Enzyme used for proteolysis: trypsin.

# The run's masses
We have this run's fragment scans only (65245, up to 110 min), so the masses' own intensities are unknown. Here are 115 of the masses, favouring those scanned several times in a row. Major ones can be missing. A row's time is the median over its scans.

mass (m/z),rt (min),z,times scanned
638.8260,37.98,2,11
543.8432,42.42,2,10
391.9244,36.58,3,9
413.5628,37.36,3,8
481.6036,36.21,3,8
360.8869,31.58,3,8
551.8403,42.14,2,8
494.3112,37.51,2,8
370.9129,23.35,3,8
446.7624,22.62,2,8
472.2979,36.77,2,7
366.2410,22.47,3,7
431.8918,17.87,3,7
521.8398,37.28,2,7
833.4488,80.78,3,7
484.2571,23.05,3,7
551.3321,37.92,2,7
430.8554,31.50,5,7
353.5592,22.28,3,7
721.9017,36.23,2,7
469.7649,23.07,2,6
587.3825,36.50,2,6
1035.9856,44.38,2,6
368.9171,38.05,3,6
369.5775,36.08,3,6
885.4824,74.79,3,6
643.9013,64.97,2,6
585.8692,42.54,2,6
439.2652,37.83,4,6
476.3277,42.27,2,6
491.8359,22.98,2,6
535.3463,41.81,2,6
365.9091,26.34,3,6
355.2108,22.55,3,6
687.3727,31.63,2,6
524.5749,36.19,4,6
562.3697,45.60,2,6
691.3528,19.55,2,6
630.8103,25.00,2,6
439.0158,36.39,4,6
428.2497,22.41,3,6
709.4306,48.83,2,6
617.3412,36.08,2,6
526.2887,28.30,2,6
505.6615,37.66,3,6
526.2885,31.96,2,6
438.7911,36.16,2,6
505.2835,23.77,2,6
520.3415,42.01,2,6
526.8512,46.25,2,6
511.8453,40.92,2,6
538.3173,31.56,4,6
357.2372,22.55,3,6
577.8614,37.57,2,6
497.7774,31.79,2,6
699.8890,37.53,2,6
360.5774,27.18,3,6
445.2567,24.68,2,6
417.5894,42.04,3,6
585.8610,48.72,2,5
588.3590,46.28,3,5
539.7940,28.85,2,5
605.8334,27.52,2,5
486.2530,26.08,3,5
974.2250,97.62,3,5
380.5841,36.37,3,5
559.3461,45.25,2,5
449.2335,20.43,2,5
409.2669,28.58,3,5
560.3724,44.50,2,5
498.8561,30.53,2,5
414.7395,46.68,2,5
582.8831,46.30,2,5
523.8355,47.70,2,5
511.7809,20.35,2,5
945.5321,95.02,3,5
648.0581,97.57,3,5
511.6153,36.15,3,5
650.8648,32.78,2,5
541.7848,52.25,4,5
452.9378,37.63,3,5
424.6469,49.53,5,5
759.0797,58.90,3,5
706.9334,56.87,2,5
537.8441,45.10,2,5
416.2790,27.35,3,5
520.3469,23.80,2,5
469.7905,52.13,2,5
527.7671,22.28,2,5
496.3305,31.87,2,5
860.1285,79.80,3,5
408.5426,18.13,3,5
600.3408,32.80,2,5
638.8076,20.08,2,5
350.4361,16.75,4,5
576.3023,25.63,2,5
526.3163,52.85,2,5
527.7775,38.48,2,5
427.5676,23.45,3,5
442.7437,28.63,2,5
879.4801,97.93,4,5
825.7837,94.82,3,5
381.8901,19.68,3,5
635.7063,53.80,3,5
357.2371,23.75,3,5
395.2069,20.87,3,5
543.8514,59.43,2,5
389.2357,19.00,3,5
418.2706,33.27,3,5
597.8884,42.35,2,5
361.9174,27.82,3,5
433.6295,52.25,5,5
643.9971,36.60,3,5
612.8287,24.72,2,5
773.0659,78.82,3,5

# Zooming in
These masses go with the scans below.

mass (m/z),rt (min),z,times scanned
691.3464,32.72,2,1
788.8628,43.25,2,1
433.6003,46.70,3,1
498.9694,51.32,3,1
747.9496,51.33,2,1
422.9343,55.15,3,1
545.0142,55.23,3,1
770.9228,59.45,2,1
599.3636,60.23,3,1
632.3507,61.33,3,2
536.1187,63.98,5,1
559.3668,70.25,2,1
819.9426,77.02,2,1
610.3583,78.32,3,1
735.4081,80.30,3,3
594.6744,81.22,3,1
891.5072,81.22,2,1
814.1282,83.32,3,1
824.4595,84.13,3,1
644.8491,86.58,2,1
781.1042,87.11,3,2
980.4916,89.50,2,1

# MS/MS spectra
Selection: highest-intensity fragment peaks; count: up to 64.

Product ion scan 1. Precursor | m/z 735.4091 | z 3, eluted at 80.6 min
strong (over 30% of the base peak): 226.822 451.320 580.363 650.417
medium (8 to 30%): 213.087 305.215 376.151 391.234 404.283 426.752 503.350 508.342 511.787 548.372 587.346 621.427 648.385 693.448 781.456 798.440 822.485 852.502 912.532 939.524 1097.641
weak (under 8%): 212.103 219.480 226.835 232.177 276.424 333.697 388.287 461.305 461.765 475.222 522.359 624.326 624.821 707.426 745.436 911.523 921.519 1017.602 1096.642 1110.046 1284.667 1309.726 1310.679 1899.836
Potential peptides:
* (+304.21)-VVFMASTEGGVEIEK(+304.21) 0.99
Assigned peaks: 451.32 y1 | 580.36 y2 | 693.45 y3 | 822.49 y4 | 404.28 b1 | 503.35 b2 | 650.42 b3 | 781.46 b4 | 852.50 b5 | 939.52 b6 | 1017.60 y7-18 | 921.52 b6-18 | 305.22 tag ion

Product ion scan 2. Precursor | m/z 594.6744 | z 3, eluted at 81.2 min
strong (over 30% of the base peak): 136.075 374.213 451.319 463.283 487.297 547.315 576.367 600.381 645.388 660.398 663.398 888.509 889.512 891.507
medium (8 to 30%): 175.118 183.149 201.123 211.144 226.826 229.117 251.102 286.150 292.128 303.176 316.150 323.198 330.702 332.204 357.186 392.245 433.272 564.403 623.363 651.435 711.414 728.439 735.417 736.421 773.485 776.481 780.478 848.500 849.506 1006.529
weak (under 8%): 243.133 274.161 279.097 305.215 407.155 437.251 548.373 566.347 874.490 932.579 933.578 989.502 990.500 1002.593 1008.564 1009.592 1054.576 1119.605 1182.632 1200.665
Potential peptides:
* (+304.21)-SALSLDYQLIAGAR 0.99
Assigned peaks: 175.12 y1 | 303.18 y3 | 374.21 y4 | 487.30 y5 | 600.38 y6 | 728.44 y7 | 1006.53 y9 | 1119.61 y10 | 392.25 b1 | 463.28 b2 | 576.37 b3 | 663.40 b4 | 776.48 b5 | 891.51 b6 | 1054.58 b7 | 1182.63 b8 | 286.15 y3-17 | 357.19 y4-17 | 711.41 y7-17 | 989.50 y9-17 | 645.39 b4-18 | 548.37 a3 | 201.12 internal LS | 229.12 internal LD | 251.10 internal DY-28 | 279.10 internal DY | 292.13 internal YQ | 316.15 internal SLD | 407.16 internal DYQ | 136.08 imm. Y | 305.22 tag ion | 990.50 y9-17 isotope
Likely also present: (+304.21)-QNLLDIESLK(+304.21)/3 at m/z 594.36, with 451.32 y1 | 547.32 b2 | 564.40 y2 | 651.44 y3 | 660.40 b3 | 773.49 b4 | 780.48 y4 | 888.51 b5

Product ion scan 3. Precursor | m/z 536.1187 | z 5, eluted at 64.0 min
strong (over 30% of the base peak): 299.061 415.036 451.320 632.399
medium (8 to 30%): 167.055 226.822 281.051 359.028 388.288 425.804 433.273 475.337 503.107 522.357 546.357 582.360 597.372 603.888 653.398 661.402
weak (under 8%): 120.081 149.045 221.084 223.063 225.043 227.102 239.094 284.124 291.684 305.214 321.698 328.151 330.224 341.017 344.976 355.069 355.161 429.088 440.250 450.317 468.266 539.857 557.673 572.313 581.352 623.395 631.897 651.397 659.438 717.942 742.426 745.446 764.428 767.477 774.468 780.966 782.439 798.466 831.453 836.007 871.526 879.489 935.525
Potential peptides:
* (+304.21)-IK(+304.21)VEDQLVHAHFEAK(+304.21) 0.99
Assigned peaks: 451.32 y1 | 522.36 y2 | 651.40 y3 | 798.47 y4 | 935.53 y5 | 468.27 y5^2+ | 572.31 y7^2+ | 742.43 y10^2+ | 425.80 b2^2+ | 475.34 b3^2+ | 539.86 b4^2+ | 597.37 b5^2+ | 661.40 b6^2+ | 717.94 b7^2+ | 767.48 b8^2+ | 836.01 b9^2+ | 557.67 b9^3+ | 871.53 b10^2+ | 581.35 b10^3+ | 120.08 imm. F | 305.21 tag ion
Likely also present: (+304.21)-GALLDK(+304.21)GPEAMK(+304.21)/4 at m/z 536.32, with 433.27 b2 | 546.36 b3 | 582.36 y2 | 653.40 y3 | 659.44 b4 | 774.47 b5 | 782.44 y4 | 879.49 y5

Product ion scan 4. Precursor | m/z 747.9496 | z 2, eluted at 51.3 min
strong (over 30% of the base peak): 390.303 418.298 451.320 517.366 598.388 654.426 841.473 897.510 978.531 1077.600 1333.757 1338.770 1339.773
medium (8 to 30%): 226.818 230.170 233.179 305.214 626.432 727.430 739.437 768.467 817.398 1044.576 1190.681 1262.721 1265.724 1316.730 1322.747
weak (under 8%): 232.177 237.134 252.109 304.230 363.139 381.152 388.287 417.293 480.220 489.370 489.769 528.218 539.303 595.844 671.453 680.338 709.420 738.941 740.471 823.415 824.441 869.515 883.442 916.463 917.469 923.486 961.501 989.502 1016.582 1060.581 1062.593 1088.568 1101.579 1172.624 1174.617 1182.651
Potential peptides:
* (+304.21)-IVHNEFK(+304.21) 0.99
Assigned peaks: 451.32 y1 | 598.39 y2 | 727.43 y3 | 841.47 y4 | 978.53 y5 | 489.77 y5^2+ | 1077.60 y6 | 539.30 y6^2+ | 418.30 b1 | 517.37 b2 | 654.43 b3 | 768.47 b4 | 897.51 b5 | 1044.58 b6 | 709.42 y3-18 | 824.44 y4-17 | 961.50 y5-17 | 1060.58 y6-17 | 390.30 a1 | 489.37 a2 | 626.43 a3 | 740.47 a4 | 869.52 a5 | 1016.58 a6 | 738.94 prec-18^2+ | 739.44 prec-17^2+ | 237.13 internal VH | 252.11 internal HN | 363.14 internal HNE-18 | 381.15 internal HNE | 480.22 internal VHNE | 528.22 internal HNEF | 305.21 tag ion

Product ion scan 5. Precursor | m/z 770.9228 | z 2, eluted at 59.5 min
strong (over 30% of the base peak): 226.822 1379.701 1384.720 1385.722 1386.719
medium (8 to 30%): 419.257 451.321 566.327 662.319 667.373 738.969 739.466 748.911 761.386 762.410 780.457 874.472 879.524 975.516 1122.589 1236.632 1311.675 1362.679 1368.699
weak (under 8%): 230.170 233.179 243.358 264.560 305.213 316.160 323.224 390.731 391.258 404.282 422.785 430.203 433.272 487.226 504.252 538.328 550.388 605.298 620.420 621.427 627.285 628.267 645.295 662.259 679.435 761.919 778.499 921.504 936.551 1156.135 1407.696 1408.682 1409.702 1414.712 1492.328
Potential peptides:
* (+304.21)-NFTLVGTGNTGR 0.99
Assigned peaks: 504.25 y5 | 605.30 y6 | 662.32 y7 | 761.39 y8 | 874.47 y9 | 975.52 y10 | 1122.59 y11 | 419.26 b1 | 566.33 b2 | 667.37 b3 | 780.46 b4 | 879.52 b5 | 936.55 b6 | 316.16 y3-17 | 430.20 y4-17 | 487.23 y5-17 | 645.30 y7-17 | 391.26 a1 | 538.33 a2 | 761.92 prec-18^2+ | 762.41 prec-17^2+ | 305.21 tag ion

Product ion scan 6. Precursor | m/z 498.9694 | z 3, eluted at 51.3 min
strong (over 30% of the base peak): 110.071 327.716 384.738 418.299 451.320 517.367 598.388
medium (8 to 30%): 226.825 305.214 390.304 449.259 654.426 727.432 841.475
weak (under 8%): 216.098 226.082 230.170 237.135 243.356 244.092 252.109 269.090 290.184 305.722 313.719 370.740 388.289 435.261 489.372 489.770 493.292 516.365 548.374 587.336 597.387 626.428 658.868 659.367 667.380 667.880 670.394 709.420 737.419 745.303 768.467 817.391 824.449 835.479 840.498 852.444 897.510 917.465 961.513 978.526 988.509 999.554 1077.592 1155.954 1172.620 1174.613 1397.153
Same neutral mass as scan 4, in a different charge state and at about the same time. Recurring here: scan 4's b5, y1, y2, y3, y4, y5, y5^2+ and y6.
Potential peptides:
* (+304.21)-IVHNEFK(+304.21) 0.99
Assigned peaks: 451.32 y1 | 598.39 y2 | 727.43 y3 | 841.48 y4 | 978.53 y5 | 489.77 y5^2+ | 1077.59 y6 | 418.30 b1 | 517.37 b2 | 654.43 b3 | 327.72 b3^2+ | 768.47 b4 | 384.74 b4^2+ | 897.51 b5 | 449.26 b5^2+ | 709.42 y3-18 | 824.45 y4-17 | 961.51 y5-17 | 390.30 a1 | 489.37 a2 | 626.43 a3 | 493.29 prec-17^3+ | 216.10 internal NE-28 | 226.08 internal NE-18 | 237.14 internal VH | 244.09 internal NE | 252.11 internal HN | 110.07 imm. H | 305.21 tag ion

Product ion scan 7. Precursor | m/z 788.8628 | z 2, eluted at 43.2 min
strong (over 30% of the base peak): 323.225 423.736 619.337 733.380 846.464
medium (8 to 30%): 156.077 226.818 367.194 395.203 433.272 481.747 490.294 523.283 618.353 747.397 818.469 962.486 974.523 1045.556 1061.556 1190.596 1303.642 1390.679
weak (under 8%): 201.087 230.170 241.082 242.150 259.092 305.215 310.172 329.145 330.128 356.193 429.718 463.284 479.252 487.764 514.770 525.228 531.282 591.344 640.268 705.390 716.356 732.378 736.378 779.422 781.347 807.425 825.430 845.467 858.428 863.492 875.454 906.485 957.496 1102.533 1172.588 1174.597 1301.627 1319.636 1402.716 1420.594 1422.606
Potential peptides:
* (+304.21)-DFNDSSPDYGR 0.60
Assigned peaks: 395.20 y3 | 781.35 y7 | 305.22 tag ion

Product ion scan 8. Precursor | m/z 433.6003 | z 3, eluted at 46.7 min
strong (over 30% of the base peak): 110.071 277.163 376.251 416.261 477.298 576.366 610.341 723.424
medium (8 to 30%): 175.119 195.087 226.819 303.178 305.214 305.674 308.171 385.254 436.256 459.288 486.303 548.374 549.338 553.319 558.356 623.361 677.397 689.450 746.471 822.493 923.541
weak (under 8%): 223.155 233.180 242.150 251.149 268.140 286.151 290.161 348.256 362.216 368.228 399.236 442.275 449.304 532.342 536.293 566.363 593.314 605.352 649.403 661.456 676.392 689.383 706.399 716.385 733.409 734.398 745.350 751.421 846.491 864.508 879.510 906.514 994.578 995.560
Potential peptides:
* (+304.21)-ATVLGHIQR 0.99
Assigned peaks: 175.12 y1 | 303.18 y2 | 416.26 y3 | 553.32 y4 | 277.16 y4^2+ | 610.34 y5 | 305.67 y5^2+ | 723.42 y6 | 362.22 y6^2+ | 822.49 y7 | 923.54 y8 | 376.25 b1 | 477.30 b2 | 576.37 b3 | 689.45 b4 | 746.47 b5 | 286.15 y2-17 | 399.24 y3-17 | 536.29 y4-17 | 593.31 y5-17 | 706.40 y6-17 | 906.51 y8-17 | 459.29 b2-18 | 558.36 b3-18 | 348.26 a1 | 449.30 a2 | 548.37 a3 | 661.46 a4 | 195.09 internal GH | 223.16 internal HI-28 | 242.15 internal IQ | 251.15 internal HI | 308.17 internal LGH | 110.07 imm. H | 305.21 tag ion
Likely also present: (+304.21)-MLQHTPIR/3 at m/z 433.92, with 385.25 y3 | 486.30 y4 | 549.34 b2 | 623.36 y5 | 677.40 b3 | 751.42 y6 | 864.51 y7

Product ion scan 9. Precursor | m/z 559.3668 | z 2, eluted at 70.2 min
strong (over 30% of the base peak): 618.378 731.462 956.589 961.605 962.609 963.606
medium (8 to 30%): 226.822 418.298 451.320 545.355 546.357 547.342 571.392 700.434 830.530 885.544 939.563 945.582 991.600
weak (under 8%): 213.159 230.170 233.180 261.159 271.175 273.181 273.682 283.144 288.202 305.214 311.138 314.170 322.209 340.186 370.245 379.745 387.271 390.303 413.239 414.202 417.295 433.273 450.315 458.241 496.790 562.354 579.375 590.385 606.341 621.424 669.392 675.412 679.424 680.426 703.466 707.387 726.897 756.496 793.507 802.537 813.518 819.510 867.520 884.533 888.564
Potential peptides:
* (+304.21)-IEAIVIR 0.85
Assigned peaks: 288.20 y2 | 387.27 y3 | 571.39 y5 | 700.43 y6 | 418.30 b1 | 547.34 b2 | 618.38 b3 | 731.46 b4 | 830.53 b5 | 271.18 y2-17 | 370.25 y3-17 | 390.30 a1 | 590.39 a3 | 703.47 a4 | 802.54 a5 | 314.17 internal EAI | 413.24 internal EAIV | 305.21 tag ion

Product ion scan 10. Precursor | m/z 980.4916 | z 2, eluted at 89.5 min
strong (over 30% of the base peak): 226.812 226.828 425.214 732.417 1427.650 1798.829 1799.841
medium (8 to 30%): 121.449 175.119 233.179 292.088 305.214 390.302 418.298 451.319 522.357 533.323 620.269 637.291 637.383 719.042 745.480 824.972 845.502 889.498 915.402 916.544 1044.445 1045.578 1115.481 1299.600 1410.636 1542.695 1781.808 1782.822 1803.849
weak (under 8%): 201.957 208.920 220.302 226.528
Potential peptides:
* (+304.21)-LDQALAEMFPDYSR 0.99
Assigned peaks: 175.12 y1 | 425.21 y3 | 637.29 y5 | 915.40 y7 | 1044.45 y8 | 1115.48 y9 | 1299.60 y11 | 1427.65 y12 | 1542.70 y13 | 418.30 b1 | 533.32 b2 | 732.42 b4 | 845.50 b5 | 916.54 b6 | 1045.58 b7 | 620.27 y5-17 | 1410.64 y12-17 | 390.30 a1 | 305.21 tag ion

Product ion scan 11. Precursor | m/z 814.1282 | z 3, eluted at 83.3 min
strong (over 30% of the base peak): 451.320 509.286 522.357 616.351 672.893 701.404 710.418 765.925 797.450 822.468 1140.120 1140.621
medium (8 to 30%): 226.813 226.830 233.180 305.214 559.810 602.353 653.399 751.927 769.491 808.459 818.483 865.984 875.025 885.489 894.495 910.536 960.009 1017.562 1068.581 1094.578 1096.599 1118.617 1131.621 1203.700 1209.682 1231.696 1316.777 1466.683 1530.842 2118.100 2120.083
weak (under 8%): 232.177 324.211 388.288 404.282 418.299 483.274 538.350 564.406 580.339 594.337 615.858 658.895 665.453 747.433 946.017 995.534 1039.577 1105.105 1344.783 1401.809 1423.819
Potential peptides:
* (+304.21)-VSRPSADTIIGELSGMAK(+304.21) 0.99
Assigned peaks: 451.32 y1 | 522.36 y2 | 653.40 y3 | 710.42 y4 | 797.45 y5 | 910.54 y6 | 1039.58 y7 | 1096.60 y8 | 1209.68 y9 | 1423.82 y11 | 404.28 b1 | 324.21 b3^2+ | 1017.56 b7 | 509.29 b7^2+ | 1118.62 b8 | 559.81 b8^2+ | 1231.70 b9 | 616.35 b9^2+ | 1344.78 b10 | 672.89 b10^2+ | 1401.81 b11 | 701.40 b11^2+ | 1530.84 b12 | 765.93 b12^2+ | 822.47 b13^2+ | 865.98 b14^2+ | 894.50 b15^2+ | 960.01 b16^2+ | 995.53 b17^2+ | 885.49 b15-18^2+ | 1203.70 a9 | 1316.78 a10 | 808.46 prec-17^3+ | 305.21 tag ion

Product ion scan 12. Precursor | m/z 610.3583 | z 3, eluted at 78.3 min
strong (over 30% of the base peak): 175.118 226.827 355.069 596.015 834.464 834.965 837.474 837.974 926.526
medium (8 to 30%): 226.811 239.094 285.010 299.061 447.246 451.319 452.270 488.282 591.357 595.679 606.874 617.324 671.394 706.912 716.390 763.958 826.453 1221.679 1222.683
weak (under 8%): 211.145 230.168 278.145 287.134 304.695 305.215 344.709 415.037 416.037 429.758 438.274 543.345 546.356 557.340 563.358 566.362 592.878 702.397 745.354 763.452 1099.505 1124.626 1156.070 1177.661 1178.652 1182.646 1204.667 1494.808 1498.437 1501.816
Potential peptides:
* (+304.21)-FRPPTPIVEALER 0.99
Assigned peaks: 175.12 y1 | 488.28 y4 | 617.32 y5 | 716.39 y6 | 926.53 y8 | 1124.63 y10 | 1221.68 y11 | 304.70 b2^2+ | 452.27 b5^2+ | 557.34 b7^2+ | 606.87 b8^2+ | 671.39 b9^2+ | 706.91 b10^2+ | 763.45 b11^2+ | 287.13 y2-17 | 591.36 b2-17 | 344.71 b3-17^2+ | 305.22 tag ion | 1222.68 y11 isotope

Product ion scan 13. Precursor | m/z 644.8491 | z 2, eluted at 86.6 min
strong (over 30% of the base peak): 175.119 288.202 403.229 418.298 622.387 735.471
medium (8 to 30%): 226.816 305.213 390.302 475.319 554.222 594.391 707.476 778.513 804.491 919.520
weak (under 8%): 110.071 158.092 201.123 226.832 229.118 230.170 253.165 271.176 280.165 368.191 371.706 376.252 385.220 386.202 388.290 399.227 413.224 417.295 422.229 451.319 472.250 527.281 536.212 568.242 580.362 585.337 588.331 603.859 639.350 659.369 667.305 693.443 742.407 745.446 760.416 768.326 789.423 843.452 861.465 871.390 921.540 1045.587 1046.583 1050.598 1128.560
Potential peptides:
* (+304.21)-IGFLC(+47.98)DIR 0.90
Assigned peaks: 175.12 y1 | 288.20 y2 | 403.23 y3 | 554.22 y4 | 667.31 y5 | 871.39 y7 | 418.30 b1 | 475.32 b2 | 622.39 b3 | 735.47 b4 | 158.09 y1-17 | 271.18 y2-17 | 385.22 y3-18 | 386.20 y3-17 | 536.21 y4-18 | 390.30 a1 | 594.39 a3 | 707.48 a4 | 201.12 internal DI-28 | 229.12 internal DI | 305.21 tag ion

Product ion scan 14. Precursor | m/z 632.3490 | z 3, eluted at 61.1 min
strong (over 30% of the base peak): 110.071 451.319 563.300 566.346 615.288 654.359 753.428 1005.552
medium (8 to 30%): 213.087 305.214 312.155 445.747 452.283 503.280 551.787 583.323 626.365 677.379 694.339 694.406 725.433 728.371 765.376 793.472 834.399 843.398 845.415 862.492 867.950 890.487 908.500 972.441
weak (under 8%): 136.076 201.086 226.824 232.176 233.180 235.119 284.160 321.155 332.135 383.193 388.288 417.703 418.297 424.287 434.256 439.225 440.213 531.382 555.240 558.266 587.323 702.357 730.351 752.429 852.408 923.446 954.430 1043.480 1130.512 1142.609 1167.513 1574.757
Potential peptides:
* (+304.21)-FMAVHPDVQDK(+304.21) 0.99
Assigned peaks: 451.32 y1 | 566.35 y2 | 694.41 y3 | 793.47 y4 | 908.50 y5 | 1005.55 y6 | 503.28 y6^2+ | 1142.61 y7 | 452.28 b1 | 583.32 b2 | 654.36 b3 | 753.43 b4 | 890.49 b5 | 445.75 b5^2+ | 551.79 b7^2+ | 677.38 y3-17 | 563.30 y7-17^2+ | 424.29 a1 | 626.37 a3 | 725.43 a4 | 862.49 a5 | 213.09 internal PD | 235.12 internal HP | 312.16 internal PDV | 440.21 internal PDVQ | 555.24 internal PDVQD | 110.07 imm. H | 305.21 tag ion
Likely also present: (+304.21)-EEMASAEDLGGYYR/3 at m/z 632.30, with 558.27 y4 | 615.29 y5 | 694.34 b3 | 728.37 y6 | 765.38 b4 | 843.40 y7 | 852.41 b5 | 923.45 b6 | 972.44 y8 | 1043.48 y9 | 1130.51 y10 | 1167.51 b8

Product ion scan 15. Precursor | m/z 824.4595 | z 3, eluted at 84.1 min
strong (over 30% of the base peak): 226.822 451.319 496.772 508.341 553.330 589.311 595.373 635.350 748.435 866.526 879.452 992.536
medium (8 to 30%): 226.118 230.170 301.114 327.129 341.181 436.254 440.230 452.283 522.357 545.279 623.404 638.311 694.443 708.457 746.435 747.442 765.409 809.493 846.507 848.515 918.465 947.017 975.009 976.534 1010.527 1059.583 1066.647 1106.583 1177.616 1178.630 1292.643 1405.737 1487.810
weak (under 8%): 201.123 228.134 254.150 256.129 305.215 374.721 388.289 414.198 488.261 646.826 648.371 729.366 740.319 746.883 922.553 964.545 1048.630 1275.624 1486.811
Potential peptides:
* (+304.21)-FTPDNINADISLGTLSGK(+304.21) 0.99
Assigned peaks: 451.32 y1 | 508.34 y2 | 595.37 y3 | 708.46 y4 | 866.53 y6 | 1066.65 y8 | 452.28 b1 | 553.33 b2 | 765.41 b4 | 879.45 b5 | 992.54 b6 | 1106.58 b7 | 1177.62 b8 | 1292.64 b9 | 1405.74 b10 | 848.52 y6-18 | 1048.63 y8-18 | 1275.62 b9-17 | 964.55 a6 | 201.12 internal IS | 228.13 internal NI | 301.11 internal NAD | 327.13 internal PDN | 414.20 internal INAD | 305.22 tag ion | 1178.63 b8 isotope

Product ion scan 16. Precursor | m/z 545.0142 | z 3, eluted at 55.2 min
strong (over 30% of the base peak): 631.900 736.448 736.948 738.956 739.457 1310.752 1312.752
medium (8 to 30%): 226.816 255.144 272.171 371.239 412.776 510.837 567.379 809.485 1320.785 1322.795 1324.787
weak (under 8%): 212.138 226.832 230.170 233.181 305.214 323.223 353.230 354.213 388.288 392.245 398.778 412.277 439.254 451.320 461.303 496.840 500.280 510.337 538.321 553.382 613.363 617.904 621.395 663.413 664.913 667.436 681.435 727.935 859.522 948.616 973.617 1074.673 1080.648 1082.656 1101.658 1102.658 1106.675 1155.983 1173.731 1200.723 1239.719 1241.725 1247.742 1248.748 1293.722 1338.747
Potential peptides:
* (+304.21)-SK(+304.21)PVIEVPR 0.99
Assigned peaks: 272.17 y2 | 371.24 y3 | 500.28 y4 | 613.36 y5 | 809.49 y7 | 621.40 y8^2+ | 392.25 b1 | 412.78 b2^2+ | 461.30 b3^2+ | 510.84 b4^2+ | 567.38 b5^2+ | 631.90 b6^2+ | 681.44 b7^2+ | 255.14 y2-17 | 353.23 y3-18 | 354.21 y3-17 | 439.25 internal PVIE | 538.32 internal PVIEV | 305.21 tag ion

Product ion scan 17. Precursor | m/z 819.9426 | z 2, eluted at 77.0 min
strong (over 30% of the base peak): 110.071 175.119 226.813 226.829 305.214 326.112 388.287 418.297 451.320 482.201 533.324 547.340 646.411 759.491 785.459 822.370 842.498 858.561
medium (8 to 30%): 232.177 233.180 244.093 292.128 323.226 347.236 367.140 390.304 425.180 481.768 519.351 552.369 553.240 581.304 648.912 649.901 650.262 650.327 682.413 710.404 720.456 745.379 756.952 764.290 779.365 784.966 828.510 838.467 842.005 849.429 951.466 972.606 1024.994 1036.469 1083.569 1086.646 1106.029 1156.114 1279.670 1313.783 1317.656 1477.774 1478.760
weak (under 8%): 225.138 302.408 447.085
Potential peptides:
* (+304.21)-IDILVNNAGVC(+47.98)R 0.90
Assigned peaks: 175.12 y1 | 326.11 y2 | 425.18 y3 | 482.20 y4 | 553.24 y5 | 418.30 b1 | 533.32 b2 | 646.41 b3 | 759.49 b4 | 858.56 b5 | 972.61 b6 | 1086.65 b7 | 1313.78 b10 | 650.26 y6-17 | 764.29 y7-17 | 390.30 a1 | 305.21 tag ion

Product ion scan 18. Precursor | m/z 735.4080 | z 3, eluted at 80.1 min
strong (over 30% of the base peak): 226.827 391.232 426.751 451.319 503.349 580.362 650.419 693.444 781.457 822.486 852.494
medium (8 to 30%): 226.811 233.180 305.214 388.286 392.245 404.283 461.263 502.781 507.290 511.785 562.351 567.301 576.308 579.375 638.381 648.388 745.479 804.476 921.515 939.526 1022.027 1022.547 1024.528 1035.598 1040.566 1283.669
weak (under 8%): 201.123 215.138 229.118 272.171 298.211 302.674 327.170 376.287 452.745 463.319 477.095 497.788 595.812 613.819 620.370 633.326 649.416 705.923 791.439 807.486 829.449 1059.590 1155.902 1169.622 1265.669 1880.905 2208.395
The same precursor as scan 1 and at about the same time. Shared peaks include that scan's b3, b4, b5, b6, y1, y2, y3 and y4.
Potential peptides:
* (+304.21)-VVFMASTEGGVEIEK(+304.21) 0.99
Assigned peaks: 451.32 y1 | 580.36 y2 | 693.44 y3 | 822.49 y4 | 1035.60 y7 | 404.28 b1 | 503.35 b2 | 650.42 b3 | 781.46 b4 | 852.49 b5 | 939.53 b6 | 1040.57 b7 | 1169.62 b8 | 1283.67 b10 | 562.35 y2-18 | 804.48 y4-18 | 921.52 b6-18 | 376.29 a1 | 201.12 internal VE-28 | 229.12 internal VE | 305.21 tag ion

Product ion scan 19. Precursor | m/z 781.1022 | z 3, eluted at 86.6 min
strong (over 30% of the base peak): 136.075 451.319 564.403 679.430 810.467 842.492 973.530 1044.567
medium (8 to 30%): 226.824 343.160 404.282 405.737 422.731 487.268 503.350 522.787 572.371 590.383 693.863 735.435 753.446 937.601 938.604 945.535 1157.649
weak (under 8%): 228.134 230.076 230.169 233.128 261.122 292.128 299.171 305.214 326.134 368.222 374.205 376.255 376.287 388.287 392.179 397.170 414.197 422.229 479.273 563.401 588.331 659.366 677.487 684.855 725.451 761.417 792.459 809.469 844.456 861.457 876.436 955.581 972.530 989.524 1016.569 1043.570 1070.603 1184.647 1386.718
Potential peptides:
* (+304.21)-VVSYGYALNDLYDIK(+304.21) 0.99
Assigned peaks: 451.32 y1 | 564.40 y2 | 679.43 y3 | 842.49 y4 | 955.58 y5 | 1070.60 y6 | 1184.65 y7 | 404.28 b1 | 503.35 b2 | 590.38 b3 | 753.45 b4 | 810.47 b5 | 973.53 b6 | 1044.57 b7 | 1157.65 b8 | 1386.72 b10 | 572.37 b3-18 | 735.44 b4-18 | 792.46 b5-18 | 376.29 a1 | 725.45 a4 | 945.54 a6 | 1016.57 a7 | 228.13 internal LN | 230.08 internal ND | 292.13 internal GYA | 299.17 internal ALN | 343.16 internal LND | 392.18 internal DLY | 414.20 internal ALND | 136.08 imm. Y | 305.21 tag ion

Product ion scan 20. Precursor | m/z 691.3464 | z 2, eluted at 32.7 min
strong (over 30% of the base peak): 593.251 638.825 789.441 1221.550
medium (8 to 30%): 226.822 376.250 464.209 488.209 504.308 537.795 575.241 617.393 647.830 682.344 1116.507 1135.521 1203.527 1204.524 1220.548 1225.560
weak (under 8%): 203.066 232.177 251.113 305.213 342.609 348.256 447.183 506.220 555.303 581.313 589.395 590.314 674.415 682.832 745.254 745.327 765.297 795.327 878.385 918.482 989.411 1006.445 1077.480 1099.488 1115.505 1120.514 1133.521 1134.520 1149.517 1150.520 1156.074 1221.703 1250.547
Potential peptides:
* (+304.21)-AQLGDERSDS 0.99
Assigned peaks: 464.21 y4 | 593.25 y5 | 765.30 y7 | 878.39 y8 | 1006.45 y9 | 376.25 b1 | 504.31 b2 | 617.39 b3 | 674.42 b4 | 789.44 b5 | 918.48 b6 | 537.80 b7^2+ | 581.31 b8^2+ | 638.83 b9^2+ | 203.07 y2-18 | 447.18 y4-17 | 575.24 y5-18 | 989.41 y9-17 | 348.26 a1 | 589.40 a3 | 682.34 prec-18^2+ | 682.83 prec-17^2+ | 488.21 internal DERS | 305.21 tag ion

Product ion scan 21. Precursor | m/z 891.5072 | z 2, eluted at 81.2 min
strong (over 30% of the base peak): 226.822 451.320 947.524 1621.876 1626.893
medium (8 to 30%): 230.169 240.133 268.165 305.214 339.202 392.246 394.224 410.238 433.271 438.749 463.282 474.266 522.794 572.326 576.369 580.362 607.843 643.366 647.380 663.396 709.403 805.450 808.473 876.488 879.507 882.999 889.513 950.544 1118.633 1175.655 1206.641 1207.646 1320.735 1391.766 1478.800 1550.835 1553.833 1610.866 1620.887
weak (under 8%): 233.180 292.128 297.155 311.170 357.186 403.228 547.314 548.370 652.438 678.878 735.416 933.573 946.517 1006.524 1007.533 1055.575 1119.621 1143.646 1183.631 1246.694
Same neutral mass as scan 2, at another charge and at about the same time. The peaks in common include scan 2's b1, b2, b3, b4, y9 and y10.
Potential peptides:
* (+304.21)-SALSLDYQLIAGAR 0.90
Assigned peaks: 1006.52 y9 | 1119.62 y10 | 1206.64 y11 | 392.25 b1 | 463.28 b2 | 576.37 b3 | 663.40 b4 | 357.19 y4-17 | 1391.77 b10-17 | 548.37 a3 | 883.00 prec-17^2+ | 305.21 tag ion | 1207.65 y11 isotope
Likely also present: (+304.21)-WGVSAAAPVAAAAAGPAAAVEEK(+304.21)/3 at m/z 891.83, with 451.32 y1 | 580.36 y2 | 647.38 b3 | 709.40 y3 | 805.45 b5 | 808.47 y4 | 876.49 b6 | 879.51 y5 | 947.52 b7 | 950.54 y6 | 1118.63 y8 | 1143.65 b9 | 1175.66 y9 | 1246.69 y10

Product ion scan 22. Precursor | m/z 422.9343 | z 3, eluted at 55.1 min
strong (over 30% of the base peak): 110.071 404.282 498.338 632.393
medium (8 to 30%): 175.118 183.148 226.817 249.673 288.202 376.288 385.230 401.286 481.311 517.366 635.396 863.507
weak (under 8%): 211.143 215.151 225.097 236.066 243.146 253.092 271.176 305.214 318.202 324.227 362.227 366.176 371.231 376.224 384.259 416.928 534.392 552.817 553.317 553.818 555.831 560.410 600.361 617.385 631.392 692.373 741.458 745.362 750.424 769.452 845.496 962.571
Potential peptides:
* (+304.21)-VIDHPLLR 0.99
Assigned peaks: 175.12 y1 | 288.20 y2 | 401.29 y3 | 498.34 y4 | 249.67 y4^2+ | 635.40 y5 | 318.20 y5^2+ | 750.42 y6 | 863.51 y7 | 404.28 b1 | 517.37 b2 | 632.39 b3 | 769.45 b4 | 385.23 b4^2+ | 271.18 y2-17 | 384.26 y3-17 | 481.31 y4-17 | 845.50 y7-18 | 376.22 b4-18^2+ | 376.29 a1 | 741.46 a4 | 416.93 prec-18^3+ | 183.15 internal PL-28 | 211.14 internal PL | 225.10 internal DH-28 | 253.09 internal DH | 324.23 internal PLL | 366.18 internal IDH | 110.07 imm. H | 305.21 tag ion

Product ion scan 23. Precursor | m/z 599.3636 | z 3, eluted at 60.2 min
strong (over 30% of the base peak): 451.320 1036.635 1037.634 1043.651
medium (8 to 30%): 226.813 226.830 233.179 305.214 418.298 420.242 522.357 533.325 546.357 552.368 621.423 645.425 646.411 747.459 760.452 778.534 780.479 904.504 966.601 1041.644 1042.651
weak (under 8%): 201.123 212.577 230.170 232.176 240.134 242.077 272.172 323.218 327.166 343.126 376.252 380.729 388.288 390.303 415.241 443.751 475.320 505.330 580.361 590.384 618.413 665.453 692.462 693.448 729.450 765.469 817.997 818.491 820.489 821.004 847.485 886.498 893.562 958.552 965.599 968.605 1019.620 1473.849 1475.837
Potential peptides:
* (+304.21)-AVAVDSGVTAVAK(+304.21) 0.99
Assigned peaks: 451.32 y1 | 522.36 y2 | 621.42 y3 | 692.46 y4 | 1036.64 y8 | 376.25 b1 | 475.32 b2 | 546.36 b3 | 645.43 b4 | 760.45 b5 | 847.49 b6 | 904.50 b7 | 505.33 y2-17 | 886.50 b7-18 | 305.21 tag ion

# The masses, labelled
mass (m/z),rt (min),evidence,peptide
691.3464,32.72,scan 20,(+304.21)-AQLGDERSDS
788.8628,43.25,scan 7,(+304.21)-DFNDSSPDYGR (uncertain)
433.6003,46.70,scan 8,(+304.21)-ATVLGHIQR
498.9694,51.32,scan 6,(+304.21)-IVHNEFK(+304.21)
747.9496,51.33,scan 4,(+304.21)-IVHNEFK(+304.21)
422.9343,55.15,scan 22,(+304.21)-VIDHPLLR
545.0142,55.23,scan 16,(+304.21)-SK(+304.21)PVIEVPR
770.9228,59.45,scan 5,(+304.21)-NFTLVGTGNTGR
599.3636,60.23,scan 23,(+304.21)-AVAVDSGVTAVAK(+304.21)
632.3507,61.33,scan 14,(+304.21)-FMAVHPDVQDK(+304.21)
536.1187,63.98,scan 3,(+304.21)-IK(+304.21)VEDQLVHAHFEAK(+304.21)
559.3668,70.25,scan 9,(+304.21)-IEAIVIR
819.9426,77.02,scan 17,(+304.21)-IDILVNNAGVC(+47.98)R
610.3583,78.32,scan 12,(+304.21)-FRPPTPIVEALER
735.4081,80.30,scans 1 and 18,(+304.21)-VVFMASTEGGVEIEK(+304.21)
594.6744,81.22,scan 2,(+304.21)-SALSLDYQLIAGAR
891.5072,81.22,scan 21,(+304.21)-SALSLDYQLIAGAR
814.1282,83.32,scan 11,(+304.21)-VSRPSADTIIGELSGMAK(+304.21)
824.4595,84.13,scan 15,(+304.21)-FTPDNINADISLGTLSGK(+304.21)
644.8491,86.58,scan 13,(+304.21)-IGFLC(+47.98)DIR
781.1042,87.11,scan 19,(+304.21)-VVSYGYALNDLYDIK(+304.21)
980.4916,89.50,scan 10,(+304.21)-LDQALAEMFPDYSR